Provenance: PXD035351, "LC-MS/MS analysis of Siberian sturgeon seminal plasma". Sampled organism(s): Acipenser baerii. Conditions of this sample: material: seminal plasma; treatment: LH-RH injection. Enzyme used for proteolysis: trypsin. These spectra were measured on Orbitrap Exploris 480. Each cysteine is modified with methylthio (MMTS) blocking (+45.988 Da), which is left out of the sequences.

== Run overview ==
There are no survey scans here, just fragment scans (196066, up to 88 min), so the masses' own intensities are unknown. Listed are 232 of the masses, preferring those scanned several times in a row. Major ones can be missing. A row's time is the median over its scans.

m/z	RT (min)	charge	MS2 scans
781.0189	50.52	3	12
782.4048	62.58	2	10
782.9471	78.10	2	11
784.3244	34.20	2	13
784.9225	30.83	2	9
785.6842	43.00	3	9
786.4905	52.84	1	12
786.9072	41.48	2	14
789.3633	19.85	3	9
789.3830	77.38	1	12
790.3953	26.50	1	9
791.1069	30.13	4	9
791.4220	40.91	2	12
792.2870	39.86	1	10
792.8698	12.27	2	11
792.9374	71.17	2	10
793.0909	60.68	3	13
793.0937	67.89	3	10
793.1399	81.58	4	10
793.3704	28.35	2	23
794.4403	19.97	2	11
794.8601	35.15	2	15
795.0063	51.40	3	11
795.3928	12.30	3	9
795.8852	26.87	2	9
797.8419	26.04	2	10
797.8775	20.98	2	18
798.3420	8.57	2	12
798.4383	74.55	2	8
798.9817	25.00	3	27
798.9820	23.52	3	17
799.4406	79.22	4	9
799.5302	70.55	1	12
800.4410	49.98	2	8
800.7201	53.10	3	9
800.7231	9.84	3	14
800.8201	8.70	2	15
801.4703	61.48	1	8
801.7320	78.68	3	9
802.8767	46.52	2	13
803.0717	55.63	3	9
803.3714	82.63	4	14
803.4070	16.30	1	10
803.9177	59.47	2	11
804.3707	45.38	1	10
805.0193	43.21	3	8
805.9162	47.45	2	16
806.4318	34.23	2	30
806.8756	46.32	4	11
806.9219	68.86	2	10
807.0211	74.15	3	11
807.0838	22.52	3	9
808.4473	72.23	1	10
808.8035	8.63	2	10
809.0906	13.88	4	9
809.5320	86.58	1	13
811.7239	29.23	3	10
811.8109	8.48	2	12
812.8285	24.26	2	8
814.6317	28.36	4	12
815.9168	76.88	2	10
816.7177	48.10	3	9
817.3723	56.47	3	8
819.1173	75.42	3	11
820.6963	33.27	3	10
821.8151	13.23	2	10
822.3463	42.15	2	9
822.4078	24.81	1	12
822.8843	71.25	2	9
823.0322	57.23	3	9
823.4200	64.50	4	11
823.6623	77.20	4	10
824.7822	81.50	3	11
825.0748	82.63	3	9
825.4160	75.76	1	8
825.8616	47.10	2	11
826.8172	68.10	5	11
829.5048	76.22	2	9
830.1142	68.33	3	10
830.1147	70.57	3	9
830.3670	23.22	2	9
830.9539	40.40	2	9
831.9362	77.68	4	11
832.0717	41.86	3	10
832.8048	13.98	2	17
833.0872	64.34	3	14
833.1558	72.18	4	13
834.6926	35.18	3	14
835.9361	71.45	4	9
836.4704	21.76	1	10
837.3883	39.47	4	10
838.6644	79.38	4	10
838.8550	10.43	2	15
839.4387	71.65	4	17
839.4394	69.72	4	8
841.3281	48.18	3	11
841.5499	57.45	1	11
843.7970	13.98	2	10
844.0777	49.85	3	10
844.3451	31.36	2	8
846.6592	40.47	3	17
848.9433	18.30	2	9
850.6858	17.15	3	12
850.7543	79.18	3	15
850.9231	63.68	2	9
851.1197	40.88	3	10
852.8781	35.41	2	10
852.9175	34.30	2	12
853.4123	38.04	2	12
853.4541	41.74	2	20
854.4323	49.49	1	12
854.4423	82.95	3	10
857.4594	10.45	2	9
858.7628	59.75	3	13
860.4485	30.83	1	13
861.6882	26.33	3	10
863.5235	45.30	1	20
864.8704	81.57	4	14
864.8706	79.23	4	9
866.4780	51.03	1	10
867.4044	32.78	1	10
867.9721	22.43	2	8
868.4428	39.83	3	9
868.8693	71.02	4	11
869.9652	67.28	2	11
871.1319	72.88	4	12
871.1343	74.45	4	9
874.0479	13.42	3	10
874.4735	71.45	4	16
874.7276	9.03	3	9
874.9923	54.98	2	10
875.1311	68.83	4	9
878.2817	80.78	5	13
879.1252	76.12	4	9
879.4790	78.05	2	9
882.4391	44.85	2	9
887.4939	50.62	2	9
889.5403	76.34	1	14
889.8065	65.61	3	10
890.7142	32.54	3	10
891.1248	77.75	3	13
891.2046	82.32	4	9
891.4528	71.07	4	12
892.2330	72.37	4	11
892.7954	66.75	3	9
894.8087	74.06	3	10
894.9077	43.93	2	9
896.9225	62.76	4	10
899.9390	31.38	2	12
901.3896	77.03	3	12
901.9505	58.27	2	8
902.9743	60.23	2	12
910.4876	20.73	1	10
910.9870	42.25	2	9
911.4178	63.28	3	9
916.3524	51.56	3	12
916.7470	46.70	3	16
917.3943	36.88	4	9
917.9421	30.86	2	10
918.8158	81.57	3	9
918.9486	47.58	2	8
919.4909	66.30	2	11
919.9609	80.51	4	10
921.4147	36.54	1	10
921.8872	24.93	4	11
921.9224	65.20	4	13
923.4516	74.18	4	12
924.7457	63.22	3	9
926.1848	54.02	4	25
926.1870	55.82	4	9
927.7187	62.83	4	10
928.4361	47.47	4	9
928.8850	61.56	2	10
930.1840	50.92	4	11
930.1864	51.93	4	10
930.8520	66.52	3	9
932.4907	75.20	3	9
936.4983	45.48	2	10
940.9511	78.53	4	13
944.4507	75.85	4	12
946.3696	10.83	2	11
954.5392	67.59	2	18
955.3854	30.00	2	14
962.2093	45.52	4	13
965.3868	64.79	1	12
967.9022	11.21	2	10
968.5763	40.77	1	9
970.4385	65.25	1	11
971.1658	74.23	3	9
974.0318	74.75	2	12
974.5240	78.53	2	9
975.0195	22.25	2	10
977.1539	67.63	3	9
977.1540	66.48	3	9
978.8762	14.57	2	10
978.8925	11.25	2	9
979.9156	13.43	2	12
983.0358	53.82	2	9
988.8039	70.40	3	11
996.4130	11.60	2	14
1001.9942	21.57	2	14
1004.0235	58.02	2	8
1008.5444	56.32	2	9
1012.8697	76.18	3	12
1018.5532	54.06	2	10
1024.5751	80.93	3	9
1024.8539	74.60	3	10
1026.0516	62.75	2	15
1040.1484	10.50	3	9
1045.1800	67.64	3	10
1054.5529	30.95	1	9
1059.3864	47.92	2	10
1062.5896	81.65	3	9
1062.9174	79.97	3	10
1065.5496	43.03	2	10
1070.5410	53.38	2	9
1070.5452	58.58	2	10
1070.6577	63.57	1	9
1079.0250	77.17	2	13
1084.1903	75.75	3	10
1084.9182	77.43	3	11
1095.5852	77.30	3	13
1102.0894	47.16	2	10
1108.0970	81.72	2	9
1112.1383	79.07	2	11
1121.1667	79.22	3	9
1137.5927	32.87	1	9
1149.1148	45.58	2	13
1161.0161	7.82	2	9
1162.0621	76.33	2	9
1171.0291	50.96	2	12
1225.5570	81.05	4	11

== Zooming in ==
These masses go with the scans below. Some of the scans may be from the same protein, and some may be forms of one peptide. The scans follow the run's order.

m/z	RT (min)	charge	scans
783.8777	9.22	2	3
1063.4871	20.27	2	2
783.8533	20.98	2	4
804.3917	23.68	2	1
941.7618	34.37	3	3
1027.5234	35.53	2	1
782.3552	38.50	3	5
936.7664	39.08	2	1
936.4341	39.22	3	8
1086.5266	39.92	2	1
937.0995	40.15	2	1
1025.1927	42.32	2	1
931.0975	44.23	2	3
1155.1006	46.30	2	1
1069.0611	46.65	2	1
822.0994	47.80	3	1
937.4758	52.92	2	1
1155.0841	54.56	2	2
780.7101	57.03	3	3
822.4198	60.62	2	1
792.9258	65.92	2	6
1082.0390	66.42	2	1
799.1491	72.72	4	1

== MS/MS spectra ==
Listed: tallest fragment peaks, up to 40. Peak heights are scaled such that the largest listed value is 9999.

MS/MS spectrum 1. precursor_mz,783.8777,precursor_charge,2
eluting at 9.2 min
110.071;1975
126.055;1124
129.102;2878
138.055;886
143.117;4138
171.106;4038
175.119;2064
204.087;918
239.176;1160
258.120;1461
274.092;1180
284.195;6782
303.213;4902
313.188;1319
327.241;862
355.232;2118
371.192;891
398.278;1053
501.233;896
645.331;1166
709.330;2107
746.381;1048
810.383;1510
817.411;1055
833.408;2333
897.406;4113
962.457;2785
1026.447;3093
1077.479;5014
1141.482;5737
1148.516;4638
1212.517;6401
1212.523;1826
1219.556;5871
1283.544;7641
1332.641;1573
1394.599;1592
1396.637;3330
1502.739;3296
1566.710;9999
Best hit: GILAADESTGSM[+15.9949]DKR (almost certain, 99%)
Source protein: Fructose-bisphosphate aldolase (A4ZDX9, Acipenser baerii)
Fragment matches: {"175.119": "y1", "303.213": "y2", "709.330": "y6", "810.383": "y7", "897.406": "y8", "1026.447": "y9", "1141.482": "y10", "1212.517": "y11", "1283.544": "y12", "1396.637": "y13", "284.195": "b3", "355.232": "b4", "645.331": "y6-CH4SO", "746.381": "y7-CH4SO", "833.408": "y8-CH4SO", "962.457": "y9-CH4SO", "1077.479": "y10-CH4SO", "1148.516": "y11-CH4SO", "1219.556": "y12-CH4SO", "1332.641": "y13-CH4SO", "143.117": "a2", "327.241": "a4", "371.192": "int. LAAD"}

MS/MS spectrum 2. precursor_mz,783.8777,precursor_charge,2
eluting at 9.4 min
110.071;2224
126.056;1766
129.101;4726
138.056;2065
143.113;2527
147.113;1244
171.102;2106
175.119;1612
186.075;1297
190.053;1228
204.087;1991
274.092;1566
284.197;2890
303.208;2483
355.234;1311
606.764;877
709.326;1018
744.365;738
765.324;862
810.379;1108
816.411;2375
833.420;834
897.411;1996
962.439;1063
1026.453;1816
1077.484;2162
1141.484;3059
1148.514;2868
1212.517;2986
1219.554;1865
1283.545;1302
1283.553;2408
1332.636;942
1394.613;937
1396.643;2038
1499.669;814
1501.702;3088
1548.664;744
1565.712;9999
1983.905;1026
The same precursor as scan 1 and at about the same time. Recurring here: that scan's y6, y7, y8, y9, y10, y11, y12 and y13.
Best hit: GILAADESTGSM[+15.9949]DKR (almost certain, 99%)
Source protein: Fructose-bisphosphate aldolase (A4ZDX9, Acipenser baerii)
Fragment matches: {"175.119": "y1", "709.326": "y6", "810.379": "y7", "897.411": "y8", "1026.453": "y9", "1141.484": "y10", "1212.517": "y11", "606.764": "y11²⁺", "1283.553": "y12", "1396.643": "y13", "284.197": "b3", "355.234": "b4", "1077.484": "y10-CH4SO", "1148.514": "y11-CH4SO", "1219.554": "y12-CH4SO", "1332.636": "y13-CH4SO"}

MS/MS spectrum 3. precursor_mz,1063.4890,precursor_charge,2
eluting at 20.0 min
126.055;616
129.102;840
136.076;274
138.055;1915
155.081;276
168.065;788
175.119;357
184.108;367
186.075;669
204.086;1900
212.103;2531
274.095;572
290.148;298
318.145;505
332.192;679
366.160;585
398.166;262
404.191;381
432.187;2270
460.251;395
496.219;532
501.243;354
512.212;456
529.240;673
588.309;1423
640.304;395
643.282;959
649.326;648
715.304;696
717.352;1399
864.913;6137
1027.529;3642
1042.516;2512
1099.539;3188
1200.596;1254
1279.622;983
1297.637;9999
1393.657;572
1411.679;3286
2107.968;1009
Best hit: DAPNPGYNPTGPEVEGAQGGAK (highly likely, 90%)
Source protein: Extracellular matrix protein 1-like (Ecm1, A0AAD8CPD6, Acipenser oxyrinchus)
Fragment matches: {"332.192": "y4", "460.251": "y5", "588.309": "y7", "717.352": "y8", "1042.516": "y11", "1099.539": "y12", "1200.596": "y13", "1297.637": "y14", "649.326": "y14²⁺", "1411.679": "y15", "864.913": "y18²⁺", "398.166": "b4", "715.304": "b7", "129.102": "y1-H2O", "1279.622": "y14-H2O", "1393.657": "y15-H2O", "155.081": "int. PG", "184.108": "int. PN-CO", "212.103": "int. PN", "318.145": "int. PGY", "432.187": "int. NPGY", "529.240": "int. PNPGY", "643.282": "int. PNPGYN", "136.076": "immonium Y"}

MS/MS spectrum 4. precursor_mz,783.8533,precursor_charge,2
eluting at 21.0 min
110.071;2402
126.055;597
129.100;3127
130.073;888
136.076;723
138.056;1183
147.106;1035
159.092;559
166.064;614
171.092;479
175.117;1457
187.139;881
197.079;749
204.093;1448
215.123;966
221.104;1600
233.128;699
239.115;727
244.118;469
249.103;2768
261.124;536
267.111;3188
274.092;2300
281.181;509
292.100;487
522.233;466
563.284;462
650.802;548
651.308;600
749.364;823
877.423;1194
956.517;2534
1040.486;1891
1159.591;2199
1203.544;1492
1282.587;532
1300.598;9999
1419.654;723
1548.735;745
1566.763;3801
Best hit: EHPYYQNISMER (almost certain, 99%)
Source protein: Phosphoglycerate mutase (EOD39_19926, A0A444UWU5, Acipenser ruthenus)
Fragment matches: {"175.117": "y1", "522.233": "y4", "749.364": "y6", "877.423": "y7", "1040.486": "y8", "1203.544": "y9", "1300.598": "y10", "650.802": "y10²⁺", "267.111": "b2", "1282.587": "y10-H2O", "1419.654": "y11-H2O", "249.103": "b2-H2O", "239.115": "a2", "233.128": "int. PY-CO", "261.124": "int. PY", "110.071": "immonium H", "136.076": "immonium Y", "651.308": "y10²⁺ M+1"}

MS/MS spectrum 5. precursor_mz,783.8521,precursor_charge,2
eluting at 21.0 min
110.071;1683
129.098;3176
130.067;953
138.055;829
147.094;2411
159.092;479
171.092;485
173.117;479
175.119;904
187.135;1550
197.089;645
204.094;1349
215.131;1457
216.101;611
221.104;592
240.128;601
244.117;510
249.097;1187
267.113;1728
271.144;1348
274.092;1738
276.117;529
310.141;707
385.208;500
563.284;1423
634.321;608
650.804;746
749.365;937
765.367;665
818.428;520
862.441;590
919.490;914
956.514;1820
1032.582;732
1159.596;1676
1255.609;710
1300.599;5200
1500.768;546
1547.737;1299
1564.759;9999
Same precursor as scan 4 and at about the same time. Shared peaks include scan 4's b2, y1, y6, y10 and y10²⁺.
Best hit: EHPYYQNISMER (highly likely, 90%)
Source protein: Phosphoglycerate mutase (EOD39_19926, A0A444UWU5, Acipenser ruthenus)
Fragment matches: {"175.119": "y1", "749.365": "y6", "1300.599": "y10", "650.804": "y10²⁺", "267.113": "b2", "249.097": "b2-H2O", "110.071": "immonium H"}

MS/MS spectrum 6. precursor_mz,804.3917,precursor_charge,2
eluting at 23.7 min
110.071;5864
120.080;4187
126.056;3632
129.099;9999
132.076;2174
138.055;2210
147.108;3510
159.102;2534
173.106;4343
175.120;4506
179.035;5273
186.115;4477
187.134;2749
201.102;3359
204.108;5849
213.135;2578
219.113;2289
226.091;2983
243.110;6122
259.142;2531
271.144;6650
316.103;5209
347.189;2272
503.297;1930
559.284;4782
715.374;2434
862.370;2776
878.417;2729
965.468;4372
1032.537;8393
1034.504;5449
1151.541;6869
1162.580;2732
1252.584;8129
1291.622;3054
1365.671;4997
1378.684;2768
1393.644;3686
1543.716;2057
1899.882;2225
Best hit: NQLTGEYSGVPDTAR (almost certain, 99%)
Source protein: Aconitate hydratase, mitochondrial (AOXY_G33950, A0AAD8CIW6, Acipenser oxyrinchus)
Fragment matches: {"175.120": "y1", "559.284": "y5", "715.374": "y7", "965.468": "y9", "1151.541": "y11", "1252.584": "y12", "1365.671": "y13", "243.110": "b2"}

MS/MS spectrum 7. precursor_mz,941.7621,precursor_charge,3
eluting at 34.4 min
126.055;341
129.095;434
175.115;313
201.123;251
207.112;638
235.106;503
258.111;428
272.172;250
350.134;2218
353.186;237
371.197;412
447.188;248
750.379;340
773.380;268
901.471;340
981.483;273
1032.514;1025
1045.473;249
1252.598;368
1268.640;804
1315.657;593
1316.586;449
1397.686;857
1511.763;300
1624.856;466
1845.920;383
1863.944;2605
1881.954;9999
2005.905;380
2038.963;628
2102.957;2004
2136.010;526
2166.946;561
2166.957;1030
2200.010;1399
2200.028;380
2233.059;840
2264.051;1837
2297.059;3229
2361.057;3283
Best hit: SFDIPPPPM[+15.9949]DKEHPYYQNISM[+15.9949]ER (highly likely, 90%)
Source protein: Phosphoglycerate mutase (EOD39_19926, A0A444UWU5, Acipenser ruthenus)
Fragment matches: {"1316.586": "y10", "2166.957": "y17", "2361.057": "y19", "235.106": "b2", "350.134": "b3", "1252.598": "y10-CH4SO", "2005.905": "y16-CH4SO", "2102.957": "y17-CH4SO", "2200.010": "y18-CH4SO", "2297.059": "y19-CH4SO", "207.112": "a2"}

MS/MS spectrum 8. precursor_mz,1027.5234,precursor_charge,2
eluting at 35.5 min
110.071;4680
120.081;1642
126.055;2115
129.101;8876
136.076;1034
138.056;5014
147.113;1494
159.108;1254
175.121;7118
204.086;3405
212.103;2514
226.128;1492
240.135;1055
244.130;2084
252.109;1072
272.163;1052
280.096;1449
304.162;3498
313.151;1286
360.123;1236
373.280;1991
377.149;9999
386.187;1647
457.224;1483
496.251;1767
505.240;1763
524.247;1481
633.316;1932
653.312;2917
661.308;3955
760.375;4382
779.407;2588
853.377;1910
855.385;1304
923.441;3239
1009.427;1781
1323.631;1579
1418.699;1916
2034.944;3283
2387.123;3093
Best hit: ALSDHHVYLEGTLLKP[+15.9949]NM (about even, 45%); alternatively ALSDHHVYLEGTLLKPNM[+15.9949] (about even, 40%)
The site of the modification is ambiguous.
Source protein: Fructose-bisphosphate aldolase (A4ZDX9, Acipenser baerii)
Fragment matches (first sequence): {"377.149": "y3", "505.240": "y4", "272.163": "b3", "524.247": "b5", "661.308": "b6", "760.375": "b7", "923.441": "b8", "1323.631": "b12", "360.123": "y3-NH3", "653.312": "b12-H2O²⁺", "1418.699": "b13-H2O", "496.251": "a5", "633.316": "a6", "110.071": "immonium H", "136.076": "immonium Y"}

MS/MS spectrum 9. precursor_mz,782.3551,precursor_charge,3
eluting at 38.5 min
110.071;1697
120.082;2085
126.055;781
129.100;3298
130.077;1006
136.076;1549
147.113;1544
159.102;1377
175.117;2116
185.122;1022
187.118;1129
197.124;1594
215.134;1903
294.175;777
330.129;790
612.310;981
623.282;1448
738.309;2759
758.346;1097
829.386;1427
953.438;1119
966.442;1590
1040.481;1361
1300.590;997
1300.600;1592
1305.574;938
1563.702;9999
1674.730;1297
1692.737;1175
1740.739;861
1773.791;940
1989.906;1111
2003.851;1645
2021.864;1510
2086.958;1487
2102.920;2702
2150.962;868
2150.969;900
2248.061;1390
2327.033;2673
Best hit: PPPPM[+15.9949]DKEHPYYQNISMER (about even, 40%)
Source protein: Phosphoglycerate mutase (EOD39_19926, A0A444UWU5, Acipenser ruthenus), if the peptide is right
Fragment matches: {"175.117": "y1", "1040.481": "y8", "1300.600": "y10", "2150.962": "y17", "2248.061": "y18", "1305.574": "b11", "1989.906": "y16-CH4SO", "2086.958": "y17-CH4SO", "1692.737": "b14-H2O", "110.071": "immonium H", "136.076": "immonium Y"}

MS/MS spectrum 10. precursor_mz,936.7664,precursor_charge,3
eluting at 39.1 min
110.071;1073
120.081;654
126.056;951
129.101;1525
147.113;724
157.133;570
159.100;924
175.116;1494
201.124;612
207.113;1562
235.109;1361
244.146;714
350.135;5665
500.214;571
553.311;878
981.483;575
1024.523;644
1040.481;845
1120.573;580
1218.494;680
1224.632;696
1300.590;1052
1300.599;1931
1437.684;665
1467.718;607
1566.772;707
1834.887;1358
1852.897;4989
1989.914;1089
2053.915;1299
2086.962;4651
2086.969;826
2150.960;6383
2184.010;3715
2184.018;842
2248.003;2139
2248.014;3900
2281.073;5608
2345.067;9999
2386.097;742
Best hit: SFDIPPPPM[+15.9949]DKEHPYYQNISMER selected as M+1 (more likely than not, 70%); alternatively SFDIPPPP[+15.9949]MDKEHPYYQNISMER selected as M+1 (less likely, 10%)
The site of the modification is ambiguous.
Source protein: Phosphoglycerate mutase (EOD39_19926, A0A444UWU5, Acipenser ruthenus), if the peptide is right
Fragment matches (first sequence): {"175.116": "y1", "1040.481": "y8", "1300.599": "y10", "2053.915": "y16", "2150.960": "y17", "2248.014": "y18", "2345.067": "y19", "235.109": "b2", "350.135": "b3", "1989.914": "y16-CH4SO", "2086.962": "y17-CH4SO", "2184.018": "y18-CH4SO", "2281.073": "y19-CH4SO", "207.113": "a2", "201.124": "int. IS", "110.071": "immonium H", "120.081": "immonium F"}

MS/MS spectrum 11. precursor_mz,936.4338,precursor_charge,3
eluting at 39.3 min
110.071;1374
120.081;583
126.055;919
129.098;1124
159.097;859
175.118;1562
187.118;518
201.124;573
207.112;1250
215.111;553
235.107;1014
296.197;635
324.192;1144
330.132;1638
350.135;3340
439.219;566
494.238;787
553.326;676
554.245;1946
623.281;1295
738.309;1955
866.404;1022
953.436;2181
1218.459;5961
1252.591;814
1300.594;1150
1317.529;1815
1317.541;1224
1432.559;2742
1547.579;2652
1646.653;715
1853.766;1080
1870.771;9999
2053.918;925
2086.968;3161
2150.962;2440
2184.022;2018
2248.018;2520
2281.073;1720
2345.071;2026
Against scan 7, the neutral mass is about 15.98 Da lighter. Recurring here: that scan's b2 and b3. Shifted by that mass: that scan's y10 to 1300.594, y17 to 2150.962, y19 to 2345.071.
Best hit: SFDIPPPPM[+15.9949]DKEHPYYQNISMER (highly likely, 85%)
Source protein: Phosphoglycerate mutase (EOD39_19926, A0A444UWU5, Acipenser ruthenus)
Fragment matches: {"175.118": "y1", "439.219": "y7²⁺", "1300.594": "y10", "2053.918": "y16", "2150.962": "y17", "2248.018": "y18", "2345.071": "y19", "235.107": "b2", "350.135": "b3", "1252.591": "b21²⁺", "2086.968": "y17-CH4SO", "2184.022": "y18-CH4SO", "2281.073": "y19-CH4SO", "207.112": "a2", "110.071": "immonium H", "120.081": "immonium F"}

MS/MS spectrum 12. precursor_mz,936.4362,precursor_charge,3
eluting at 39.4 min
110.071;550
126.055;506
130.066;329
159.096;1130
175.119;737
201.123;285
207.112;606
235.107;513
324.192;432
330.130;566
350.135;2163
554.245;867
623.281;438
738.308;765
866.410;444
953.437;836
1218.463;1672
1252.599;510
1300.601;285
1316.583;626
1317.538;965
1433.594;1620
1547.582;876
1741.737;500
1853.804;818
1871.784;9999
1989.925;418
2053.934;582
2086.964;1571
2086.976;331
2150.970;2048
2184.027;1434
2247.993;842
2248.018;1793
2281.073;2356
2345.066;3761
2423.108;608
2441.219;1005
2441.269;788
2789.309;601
Same precursor as scan 11 and at about the same time. A modification may sit on another residue here, which would move the fragments between the two sites. The peaks in common include scan 11's b2, b3, y1, y16, y17, y18 and y19.
Best hit: SFDIPPPPMDKEHPYYQNISM[+15.9949]ER (more likely than not, 70%); alternatively SFDIPPPPM[+15.9949]DKEHPYYQNISMER (less likely, 15%)
The site of the modification is ambiguous.
Source protein: Phosphoglycerate mutase (EOD39_19926, A0A444UWU5, Acipenser ruthenus)
Fragment matches (first sequence): {"175.119": "y1", "1316.583": "y10", "2053.934": "y16", "2150.970": "y17", "2248.018": "y18", "2345.066": "y19", "235.107": "b2", "350.135": "b3", "1252.599": "y10-CH4SO", "1989.925": "y16-CH4SO", "2086.964": "y17-CH4SO", "2184.027": "y18-CH4SO", "2281.073": "y19-CH4SO", "207.112": "a2", "110.071": "immonium H"}

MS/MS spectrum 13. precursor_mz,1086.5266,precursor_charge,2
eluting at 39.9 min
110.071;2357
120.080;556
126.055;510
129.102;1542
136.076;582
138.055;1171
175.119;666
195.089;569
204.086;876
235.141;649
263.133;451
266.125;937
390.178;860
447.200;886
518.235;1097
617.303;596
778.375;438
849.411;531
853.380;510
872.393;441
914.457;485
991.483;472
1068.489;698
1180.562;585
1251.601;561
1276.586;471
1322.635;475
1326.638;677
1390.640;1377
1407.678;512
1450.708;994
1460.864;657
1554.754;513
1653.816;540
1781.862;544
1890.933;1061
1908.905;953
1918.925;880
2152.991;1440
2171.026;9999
Best hit: YVGTGDKGAAASESLFVAGHAY selected as M+1 (almost certain, 99%)
Source protein: Fructose-bisphosphate aldolase (A4ZDX9, Acipenser baerii)
Fragment matches: {"390.178": "y3", "447.200": "y4", "518.235": "y5", "617.303": "y6", "1180.562": "y11", "1251.601": "y12", "1322.635": "y13", "1450.708": "y15", "1908.905": "y20", "778.375": "b8", "849.411": "b9", "991.483": "b11", "1407.678": "b15", "1554.754": "b16", "1653.816": "b17", "1781.862": "b19", "1918.925": "b20", "1276.586": "b14-H2O", "1390.640": "b15-NH3", "235.141": "a2", "1890.933": "a20", "195.089": "int. GH", "266.125": "int. AGH", "110.071": "immonium H", "120.080": "immonium F", "136.076": "immonium Y"}

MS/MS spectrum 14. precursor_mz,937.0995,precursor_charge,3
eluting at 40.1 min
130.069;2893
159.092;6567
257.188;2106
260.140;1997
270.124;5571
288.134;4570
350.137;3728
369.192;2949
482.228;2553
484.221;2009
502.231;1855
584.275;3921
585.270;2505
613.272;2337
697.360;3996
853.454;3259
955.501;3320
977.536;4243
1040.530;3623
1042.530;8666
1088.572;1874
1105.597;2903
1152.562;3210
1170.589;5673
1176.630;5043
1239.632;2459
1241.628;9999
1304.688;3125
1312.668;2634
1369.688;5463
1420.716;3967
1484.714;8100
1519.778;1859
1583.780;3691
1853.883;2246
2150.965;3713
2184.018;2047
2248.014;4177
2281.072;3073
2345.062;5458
Best hit: SFDIPPPPMDKEHPYYQNISM[+15.9949]ER selected as M+2 (less likely, 15%); alternatively SFDIPPPPM[+15.9949]DKEHPYYQNISMER selected as M+2 (less likely, 10%)
The site of the modification is ambiguous.
Source protein: Phosphoglycerate mutase (EOD39_19926, A0A444UWU5, Acipenser ruthenus), if the peptide is right
Fragment matches (first sequence): {"2150.965": "y17", "2248.014": "y18", "2345.062": "y19", "350.137": "b3", "2184.018": "y18-CH4SO", "2281.072": "y19-CH4SO"}

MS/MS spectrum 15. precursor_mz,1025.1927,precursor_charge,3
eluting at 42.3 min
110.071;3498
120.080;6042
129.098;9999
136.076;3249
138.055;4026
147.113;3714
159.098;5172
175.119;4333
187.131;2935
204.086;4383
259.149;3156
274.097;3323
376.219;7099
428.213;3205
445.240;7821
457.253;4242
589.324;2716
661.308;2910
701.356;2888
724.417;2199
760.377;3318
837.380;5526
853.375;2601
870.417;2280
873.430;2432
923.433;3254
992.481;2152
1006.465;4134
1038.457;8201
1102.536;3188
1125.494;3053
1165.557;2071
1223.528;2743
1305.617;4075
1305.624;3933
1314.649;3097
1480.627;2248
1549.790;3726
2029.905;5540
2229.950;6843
Best hit: ALSDHHVYLEGTLLKPNMVTAGQACTKK selected as M+2 (about even, 55%)
Source protein: Fructose-bisphosphate aldolase (A4ZDX9, Acipenser baerii), if the peptide is right
Fragment matches: {"147.113": "y1", "661.308": "b6", "760.377": "b7", "923.433": "b8", "1165.557": "b10", "1549.790": "b14", "1305.624": "b12-H2O", "110.071": "immonium H", "136.076": "immonium Y"}

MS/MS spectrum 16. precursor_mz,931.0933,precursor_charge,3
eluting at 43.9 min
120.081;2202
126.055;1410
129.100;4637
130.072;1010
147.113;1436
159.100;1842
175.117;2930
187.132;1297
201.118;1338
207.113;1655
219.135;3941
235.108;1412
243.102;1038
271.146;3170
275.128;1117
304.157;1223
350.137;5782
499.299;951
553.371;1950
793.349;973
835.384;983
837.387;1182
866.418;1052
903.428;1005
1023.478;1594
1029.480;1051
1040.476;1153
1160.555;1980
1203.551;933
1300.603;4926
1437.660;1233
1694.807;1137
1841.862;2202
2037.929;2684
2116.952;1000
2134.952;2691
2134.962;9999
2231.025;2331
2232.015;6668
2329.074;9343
Against scan 11, the neutral mass is about 16.02 Da lighter. The peaks in common include that scan's b2, b3, y1 and y10. Shifted by that mass: scan 11's y16 to 2037.929, y17 to 2134.962, y18 to 2232.015, y19 to 2329.074.
Best hit: SFDIPPPPMDKEHPYYQNISMER (highly likely, 90%)
Source protein: Phosphoglycerate mutase (EOD39_19926, A0A444UWU5, Acipenser ruthenus)
Fragment matches: {"175.117": "y1", "304.157": "y2", "1040.476": "y8", "1203.551": "y9", "1300.603": "y10", "1437.660": "y11", "1694.807": "y13", "2037.929": "y16", "2134.962": "y17", "2232.015": "y18", "2329.074": "y19", "235.108": "b2", "350.137": "b3", "2116.952": "y17-H2O", "207.113": "a2", "120.081": "immonium F"}

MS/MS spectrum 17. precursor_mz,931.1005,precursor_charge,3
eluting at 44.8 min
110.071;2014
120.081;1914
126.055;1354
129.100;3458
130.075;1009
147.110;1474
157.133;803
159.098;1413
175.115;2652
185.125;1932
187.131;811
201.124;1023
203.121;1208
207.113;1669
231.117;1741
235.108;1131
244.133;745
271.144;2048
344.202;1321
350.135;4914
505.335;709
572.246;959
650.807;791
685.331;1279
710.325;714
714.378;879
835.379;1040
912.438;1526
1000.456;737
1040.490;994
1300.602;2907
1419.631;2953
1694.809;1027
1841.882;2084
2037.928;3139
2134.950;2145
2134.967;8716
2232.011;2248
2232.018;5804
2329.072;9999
The same precursor as scan 16. Recurring here: scan 16's b3, y8, y10, y13, y16, y17, y18 and y19.
Best hit: SFDIPPPPMDKEHPYYQNISMER (highly likely, 90%)
Source protein: Phosphoglycerate mutase (EOD39_19926, A0A444UWU5, Acipenser ruthenus)
Fragment matches: {"1040.490": "y8", "1300.602": "y10", "650.807": "y10²⁺", "1694.809": "y13", "2037.928": "y16", "2134.967": "y17", "2232.018": "y18", "2329.072": "y19", "235.108": "b2", "350.135": "b3", "1419.631": "y11-H2O", "710.325": "y11-H2O²⁺", "207.113": "a2", "201.124": "int. IS", "110.071": "immonium H", "120.081": "immonium F"}

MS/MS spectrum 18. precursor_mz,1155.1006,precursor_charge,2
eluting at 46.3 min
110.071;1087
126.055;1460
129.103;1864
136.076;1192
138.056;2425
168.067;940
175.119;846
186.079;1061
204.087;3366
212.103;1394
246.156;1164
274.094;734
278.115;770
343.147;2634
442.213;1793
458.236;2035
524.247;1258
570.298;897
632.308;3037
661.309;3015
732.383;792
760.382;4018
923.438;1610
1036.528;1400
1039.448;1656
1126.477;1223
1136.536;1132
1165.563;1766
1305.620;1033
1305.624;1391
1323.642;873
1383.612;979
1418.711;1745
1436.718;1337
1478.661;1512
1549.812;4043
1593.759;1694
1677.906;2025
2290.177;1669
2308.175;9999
Best hit: ALSDHHVYLEGTLLKPNMVTA (almost certain, 99%)
Source protein: Fructose-bisphosphate aldolase (A4ZDX9, Acipenser baerii)
Fragment matches: {"632.308": "y6", "524.247": "b5", "661.309": "b6", "760.382": "b7", "923.438": "b8", "1036.528": "b9", "1165.563": "b10", "1323.642": "b12", "1436.718": "b13", "1549.812": "b14", "1677.906": "b15", "1305.624": "b12-H2O", "1418.711": "b13-H2O", "732.383": "a7", "343.147": "int. PNM", "442.213": "int. PNMV", "110.071": "immonium H", "136.076": "immonium Y"}

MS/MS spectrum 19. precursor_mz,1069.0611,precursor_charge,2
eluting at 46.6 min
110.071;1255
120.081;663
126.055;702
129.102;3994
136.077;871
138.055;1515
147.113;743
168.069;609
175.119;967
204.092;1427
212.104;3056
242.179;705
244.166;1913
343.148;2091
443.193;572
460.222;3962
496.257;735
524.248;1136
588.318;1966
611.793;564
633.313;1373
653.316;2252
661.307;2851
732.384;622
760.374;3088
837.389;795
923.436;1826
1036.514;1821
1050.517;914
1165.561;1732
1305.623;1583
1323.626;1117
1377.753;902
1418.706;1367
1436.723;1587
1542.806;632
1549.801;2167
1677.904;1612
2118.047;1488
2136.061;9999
Against scan 18, the neutral mass is about 172.08 Da lighter. Recurring here: that scan's b7, b8, b9, b10, b12, b13, b14 and b15. Moved by the same mass: that scan's y6 to 460.222 (y4 here).
Best hit: ALSDHHVYLEGTLLKPNMV (almost certain, 99%)
Source protein: Fructose-bisphosphate aldolase (A4ZDX9, Acipenser baerii)
Fragment matches: {"460.222": "y4", "588.318": "y5", "1377.753": "y12", "524.248": "b5", "661.307": "b6", "760.374": "b7", "923.436": "b8", "1036.514": "b9", "1165.561": "b10", "611.793": "b11²⁺", "1323.626": "b12", "1436.723": "b13", "1549.801": "b14", "1677.904": "b15", "443.193": "y4-NH3", "1305.623": "b12-H2O", "653.316": "b12-H2O²⁺", "1418.706": "b13-H2O", "244.166": "a3", "633.313": "a6", "212.104": "int. PN", "110.071": "immonium H", "136.077": "immonium Y"}

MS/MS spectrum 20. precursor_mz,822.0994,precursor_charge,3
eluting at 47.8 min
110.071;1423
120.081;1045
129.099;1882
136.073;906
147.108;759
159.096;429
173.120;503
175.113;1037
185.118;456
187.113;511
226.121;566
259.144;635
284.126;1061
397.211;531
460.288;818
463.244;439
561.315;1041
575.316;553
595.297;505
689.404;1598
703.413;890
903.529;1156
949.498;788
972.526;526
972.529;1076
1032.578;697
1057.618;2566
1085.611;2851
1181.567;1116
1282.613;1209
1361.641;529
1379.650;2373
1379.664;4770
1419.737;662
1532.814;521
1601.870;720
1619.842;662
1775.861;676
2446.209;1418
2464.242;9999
Best hit: RYAGLKPGELPTCESLKDTIAR (almost certain, 99%)
Source protein: Phosphoglycerate mutase (EOD39_19926, A0A444UWU5, Acipenser ruthenus)
Fragment matches: {"460.288": "y4", "575.316": "y5", "703.413": "y6", "903.529": "y8", "1032.578": "y9", "1181.567": "y10", "1282.613": "y11", "1379.664": "y12", "1775.861": "y16", "561.315": "b5", "689.404": "b6", "972.526": "b9", "1085.611": "b10", "1361.641": "y12-H2O", "1057.618": "a10", "284.126": "int. PGE", "397.211": "int. PGEL", "136.073": "immonium Y"}

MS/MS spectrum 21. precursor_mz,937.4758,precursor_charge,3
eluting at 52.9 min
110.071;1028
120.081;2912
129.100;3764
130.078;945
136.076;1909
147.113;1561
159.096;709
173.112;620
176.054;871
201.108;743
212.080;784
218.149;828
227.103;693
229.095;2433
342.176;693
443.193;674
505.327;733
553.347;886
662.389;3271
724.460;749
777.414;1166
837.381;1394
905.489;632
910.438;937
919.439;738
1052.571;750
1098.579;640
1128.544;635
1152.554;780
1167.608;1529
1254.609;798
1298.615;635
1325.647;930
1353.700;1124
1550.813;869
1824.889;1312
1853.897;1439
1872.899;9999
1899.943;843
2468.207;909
Best hit: NNIKNYYFAEAQSVDFKDPSFLAK selected as M+1 (highly likely, 90%)
Source protein: Heparin cofactor 2-like (Serpind1, A0AAD8CYI9, Acipenser oxyrinchus)
Fragment matches: {"147.113": "y1", "218.149": "y2", "662.389": "y6", "777.414": "y7", "1052.571": "y9", "1167.608": "y10", "1353.700": "y12", "1899.943": "y17", "2468.207": "y21", "229.095": "b2", "342.176": "b3", "910.438": "b7", "1128.544": "b9", "120.081": "immonium F", "136.076": "immonium Y"}

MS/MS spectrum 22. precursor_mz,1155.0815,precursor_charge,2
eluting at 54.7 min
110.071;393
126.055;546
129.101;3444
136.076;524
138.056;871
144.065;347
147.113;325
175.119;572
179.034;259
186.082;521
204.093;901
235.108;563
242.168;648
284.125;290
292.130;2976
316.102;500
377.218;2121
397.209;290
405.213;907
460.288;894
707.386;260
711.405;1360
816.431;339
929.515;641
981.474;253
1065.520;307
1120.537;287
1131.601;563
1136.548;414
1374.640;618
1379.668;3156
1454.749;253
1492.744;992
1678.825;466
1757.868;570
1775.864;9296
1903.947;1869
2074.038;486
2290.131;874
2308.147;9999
Best hit: YAGLKPGELPTCESLKDTIAR selected as M+1 (highly likely, 90%)
Source protein: Phosphoglycerate mutase (EOD39_19926, A0A444UWU5, Acipenser ruthenus)
Fragment matches: {"175.119": "y1", "460.288": "y4", "1379.668": "y12", "1492.744": "y13", "1678.825": "y15", "1775.864": "y16", "1903.947": "y17", "235.108": "b2", "292.130": "b3", "405.213": "b4", "816.431": "b8", "929.515": "b9", "1757.868": "y16-H2O", "377.218": "a4", "284.125": "int. PGE", "397.209": "int. PGEL", "136.076": "immonium Y"}

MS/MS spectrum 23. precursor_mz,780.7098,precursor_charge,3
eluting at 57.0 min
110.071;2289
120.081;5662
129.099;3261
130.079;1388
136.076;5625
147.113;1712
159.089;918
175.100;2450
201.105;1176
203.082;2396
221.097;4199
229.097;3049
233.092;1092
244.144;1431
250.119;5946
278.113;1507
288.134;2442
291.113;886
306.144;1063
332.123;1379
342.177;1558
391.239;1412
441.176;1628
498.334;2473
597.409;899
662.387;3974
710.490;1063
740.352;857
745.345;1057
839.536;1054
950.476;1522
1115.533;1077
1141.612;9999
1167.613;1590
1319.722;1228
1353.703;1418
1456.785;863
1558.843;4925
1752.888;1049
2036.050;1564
Best hit: NYYFAEAQSVDFKDPSFLAK (highly likely, 90%)
Source protein: Heparin cofactor 2-like (Serpind1, A0AAD8CYI9, Acipenser oxyrinchus)
Fragment matches: {"147.113": "y1", "662.387": "y6", "1167.613": "y10", "1353.703": "y12", "1752.888": "y16", "950.476": "y17²⁺", "278.113": "b2", "441.176": "b3", "250.119": "a2", "120.081": "immonium F", "136.076": "immonium Y"}

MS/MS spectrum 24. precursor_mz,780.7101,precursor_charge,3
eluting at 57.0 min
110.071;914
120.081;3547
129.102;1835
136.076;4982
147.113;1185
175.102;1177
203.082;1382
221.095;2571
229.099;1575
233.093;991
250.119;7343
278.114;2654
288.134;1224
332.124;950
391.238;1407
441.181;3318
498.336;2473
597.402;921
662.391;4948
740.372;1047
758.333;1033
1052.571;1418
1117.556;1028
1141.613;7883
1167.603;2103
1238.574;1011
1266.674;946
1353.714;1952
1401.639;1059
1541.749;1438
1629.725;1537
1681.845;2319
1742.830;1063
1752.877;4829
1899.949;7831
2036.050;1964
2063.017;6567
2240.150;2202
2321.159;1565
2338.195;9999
The same precursor as scan 23 and at about the same time. The peaks in common include that scan's b2, b3, y1, y6, y10, y12 and y16.
Best hit: NYYFAEAQSVDFKDPSFLAK (almost certain, 99%)
Source protein: Heparin cofactor 2-like (Serpind1, A0AAD8CYI9, Acipenser oxyrinchus)
Fragment matches: {"147.113": "y1", "662.391": "y6", "1052.571": "y9", "1167.603": "y10", "1266.674": "y11", "1353.714": "y12", "1681.845": "y15", "1752.877": "y16", "1899.949": "y17", "2063.017": "y18", "278.114": "b2", "441.181": "b3", "129.102": "y1-H2O", "250.119": "a2", "120.081": "immonium F", "136.076": "immonium Y"}

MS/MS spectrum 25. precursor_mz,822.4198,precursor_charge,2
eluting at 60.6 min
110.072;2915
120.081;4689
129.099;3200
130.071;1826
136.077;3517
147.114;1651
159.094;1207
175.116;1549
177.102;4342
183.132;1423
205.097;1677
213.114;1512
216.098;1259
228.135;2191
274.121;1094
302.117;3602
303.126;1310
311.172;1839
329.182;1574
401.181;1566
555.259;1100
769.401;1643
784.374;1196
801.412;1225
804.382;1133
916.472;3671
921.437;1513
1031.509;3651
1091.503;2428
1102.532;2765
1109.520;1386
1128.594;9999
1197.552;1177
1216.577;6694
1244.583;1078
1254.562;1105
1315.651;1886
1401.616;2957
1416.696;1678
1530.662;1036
Best hit: LNTVNADFGFNLYR (highly likely, 90%)
Source protein: Heparin cofactor 2-like (Serpind1, A0AAD8CYI9, Acipenser oxyrinchus)
Fragment matches: {"175.116": "y1", "769.401": "y6", "916.472": "y7", "1031.509": "y8", "1102.532": "y9", "1216.577": "y10", "1315.651": "y11", "1416.696": "y12", "228.135": "b2", "329.182": "b3", "311.172": "b3-H2O", "177.102": "int. FG-CO", "205.097": "int. FG", "216.098": "int. NT", "120.081": "immonium F", "136.077": "immonium Y"}

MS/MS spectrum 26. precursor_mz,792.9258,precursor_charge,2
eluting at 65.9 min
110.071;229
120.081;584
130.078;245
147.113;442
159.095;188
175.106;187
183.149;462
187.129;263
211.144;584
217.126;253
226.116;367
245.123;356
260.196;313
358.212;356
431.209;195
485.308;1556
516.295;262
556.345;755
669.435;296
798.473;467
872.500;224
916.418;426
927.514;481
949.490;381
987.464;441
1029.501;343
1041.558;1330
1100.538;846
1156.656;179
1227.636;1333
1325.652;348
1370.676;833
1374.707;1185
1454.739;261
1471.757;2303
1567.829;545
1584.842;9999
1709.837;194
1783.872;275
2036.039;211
Best hit: LPFWNEEIAPQIK (almost certain, 99%)
Source protein: Phosphoglycerate mutase (EOD39_19926, A0A444UWU5, Acipenser ruthenus)
Fragment matches: {"147.113": "y1", "260.196": "y2", "485.308": "y4", "556.345": "y5", "669.435": "y6", "798.473": "y7", "927.514": "y8", "1041.558": "y9", "1227.636": "y10", "1374.707": "y11", "1471.757": "y12", "211.144": "b2", "358.212": "b3", "916.418": "b7", "1029.501": "b8", "1100.538": "b9", "1325.652": "b11", "1454.739": "y12-NH3", "183.149": "a2", "1584.842": "precursor", "226.116": "int. PQ", "431.209": "int. PFW", "120.081": "immonium F"}

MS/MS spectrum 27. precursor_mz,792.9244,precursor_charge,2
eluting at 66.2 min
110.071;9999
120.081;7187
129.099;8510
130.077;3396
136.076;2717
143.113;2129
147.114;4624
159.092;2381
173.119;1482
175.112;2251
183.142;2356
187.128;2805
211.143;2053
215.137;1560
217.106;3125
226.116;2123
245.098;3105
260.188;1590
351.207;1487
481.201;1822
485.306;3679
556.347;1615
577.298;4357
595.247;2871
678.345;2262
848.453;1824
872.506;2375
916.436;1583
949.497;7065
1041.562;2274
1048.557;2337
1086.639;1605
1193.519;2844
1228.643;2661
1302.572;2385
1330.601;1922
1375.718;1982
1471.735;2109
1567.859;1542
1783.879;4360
Same precursor as scan 26 and at about the same time. Shared peaks include scan 26's b2, b7, y1, y4, y5, y9 and y12.
Best hit: LPFWNEEIAPQIK (almost certain, 99%)
Source protein: Phosphoglycerate mutase (EOD39_19926, A0A444UWU5, Acipenser ruthenus)
Fragment matches: {"147.114": "y1", "485.306": "y4", "556.347": "y5", "1041.562": "y9", "1471.735": "y12", "211.143": "b2", "916.436": "b7", "120.081": "immonium F", "159.092": "immonium W"}

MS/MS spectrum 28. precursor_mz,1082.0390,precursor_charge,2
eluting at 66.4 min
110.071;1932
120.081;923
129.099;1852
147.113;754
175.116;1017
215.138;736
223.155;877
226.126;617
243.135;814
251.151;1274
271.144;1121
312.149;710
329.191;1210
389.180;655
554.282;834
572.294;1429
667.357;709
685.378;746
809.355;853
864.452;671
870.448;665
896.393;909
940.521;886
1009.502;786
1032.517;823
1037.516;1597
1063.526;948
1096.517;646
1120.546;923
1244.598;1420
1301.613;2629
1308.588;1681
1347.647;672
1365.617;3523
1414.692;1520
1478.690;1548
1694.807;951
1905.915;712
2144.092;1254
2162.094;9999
Best hit: EITLEIIGPDSVSPDM[+15.9949]FQR (about even, 45%)
Source protein: Extracellular matrix protein 1-like (Ecm1, A0AAD8CPD6, Acipenser oxyrinchus), if the peptide is right
Fragment matches: {"175.116": "y1", "809.355": "y6", "896.393": "y7", "243.135": "b2", "215.138": "a2", "120.081": "immonium F"}

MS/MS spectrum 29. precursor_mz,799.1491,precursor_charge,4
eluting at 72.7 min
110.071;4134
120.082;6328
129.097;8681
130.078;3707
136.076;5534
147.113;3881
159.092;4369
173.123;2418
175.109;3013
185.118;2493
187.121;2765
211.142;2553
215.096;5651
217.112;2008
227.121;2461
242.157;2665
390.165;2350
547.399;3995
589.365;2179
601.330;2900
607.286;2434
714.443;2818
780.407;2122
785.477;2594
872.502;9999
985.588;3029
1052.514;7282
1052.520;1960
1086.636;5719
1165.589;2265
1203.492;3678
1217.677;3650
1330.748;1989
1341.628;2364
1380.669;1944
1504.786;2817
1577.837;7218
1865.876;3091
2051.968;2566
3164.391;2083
Best hit: YASICQMHGIVPIVEPEILPDGDHDLKR selected as M+2 (about even, 60%)
Source protein: Fructose-bisphosphate aldolase (A4ZDX9, Acipenser baerii), if the peptide is right
Fragment matches: {"1052.514": "y9", "1165.589": "y10", "1504.786": "y13", "110.071": "immonium H", "136.076": "immonium Y"}

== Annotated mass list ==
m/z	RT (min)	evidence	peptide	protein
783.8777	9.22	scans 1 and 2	GILAADESTGSM[+15.9949]DKR	Fructose-bisphosphate aldolase (A4ZDX9)
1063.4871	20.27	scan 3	DAPNPGYNPTGPEVEGAQGGAK	Ecm1
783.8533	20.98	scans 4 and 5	EHPYYQNISMER	Phosphoglycerate mutase (A0A444UWU5)
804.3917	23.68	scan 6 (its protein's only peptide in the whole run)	NQLTGEYSGVPDTAR	Aconitate hydratase, mitochondrial (A0AAD8CIW6) (rests on one peptide)
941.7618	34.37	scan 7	SFDIPPPPM[+15.9949]DKEHPYYQNISM[+15.9949]ER	Phosphoglycerate mutase (A0A444UWU5)
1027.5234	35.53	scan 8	ALSDHHVYLEGTLLKP[+15.9949]NM (site uncertain)	Fructose-bisphosphate aldolase (A4ZDX9)
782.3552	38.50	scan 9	PPPPM[+15.9949]DKEHPYYQNISMER (only a guess)	Phosphoglycerate mutase (A0A444UWU5), if the peptide is right
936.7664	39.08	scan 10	SFDIPPPPM[+15.9949]DKEHPYYQNISMER selected as M+1 (uncertain)	Phosphoglycerate mutase (A0A444UWU5), if the peptide is right
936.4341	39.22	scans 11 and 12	SFDIPPPPM[+15.9949]DKEHPYYQNISMER	Phosphoglycerate mutase (A0A444UWU5)
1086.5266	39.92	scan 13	YVGTGDKGAAASESLFVAGHAY selected as M+1	Fructose-bisphosphate aldolase (A4ZDX9)
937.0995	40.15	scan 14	SFDIPPPPMDKEHPYYQNISM[+15.9949]ER selected as M+2 (only a guess)	Phosphoglycerate mutase (A0A444UWU5), if the peptide is right
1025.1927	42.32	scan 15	ALSDHHVYLEGTLLKPNMVTAGQACTKK selected as M+2 (uncertain)	Fructose-bisphosphate aldolase (A4ZDX9), if the peptide is right
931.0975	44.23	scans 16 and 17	SFDIPPPPMDKEHPYYQNISMER	Phosphoglycerate mutase (A0A444UWU5)
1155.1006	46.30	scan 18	ALSDHHVYLEGTLLKPNMVTA	Fructose-bisphosphate aldolase (A4ZDX9)
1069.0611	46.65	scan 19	ALSDHHVYLEGTLLKPNMV	Fructose-bisphosphate aldolase (A4ZDX9)
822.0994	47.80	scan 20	RYAGLKPGELPTCESLKDTIAR	Phosphoglycerate mutase (A0A444UWU5)
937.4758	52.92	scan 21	NNIKNYYFAEAQSVDFKDPSFLAK selected as M+1	Serpind1
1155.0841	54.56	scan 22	YAGLKPGELPTCESLKDTIAR selected as M+1	Phosphoglycerate mutase (A0A444UWU5)
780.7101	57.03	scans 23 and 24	NYYFAEAQSVDFKDPSFLAK	Serpind1
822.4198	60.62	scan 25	LNTVNADFGFNLYR	Serpind1
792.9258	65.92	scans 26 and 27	LPFWNEEIAPQIK	Phosphoglycerate mutase (A0A444UWU5)
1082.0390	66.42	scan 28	EITLEIIGPDSVSPDM[+15.9949]FQR (only a guess)	Ecm1, if the peptide is right
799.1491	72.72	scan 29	YASICQMHGIVPIVEPEILPDGDHDLKR selected as M+2 (uncertain)	Fructose-bisphosphate aldolase (A4ZDX9), if the peptide is right

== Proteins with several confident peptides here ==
- Scans 1, 2, 8, 13, 18 and 19: 5 peptides of Fructose-bisphosphate aldolase (A4ZDX9, Acipenser baerii). These scans cover residues 29-43, 216-236 and 343-364 of its 364 residues. Scans 15 and 29 may belong here too.
- Scans 4, 5, 7, 11, 12, 16, 17, 20, 22, 26 and 27: 5 peptides of Phosphoglycerate mutase (EOD39_19926, A0A444UWU5, Acipenser ruthenus). These scans cover residues 119-163 and 165-177 of its 201 residues. Scans 9, 10 and 14 may belong here too.
- Scans 21, 23, 24 and 25: 3 peptides of Heparin cofactor 2-like (Serpind1, A0AAD8CYI9, Acipenser oxyrinchus). These scans cover residues 123-136 and 235-258 of its 496 residues.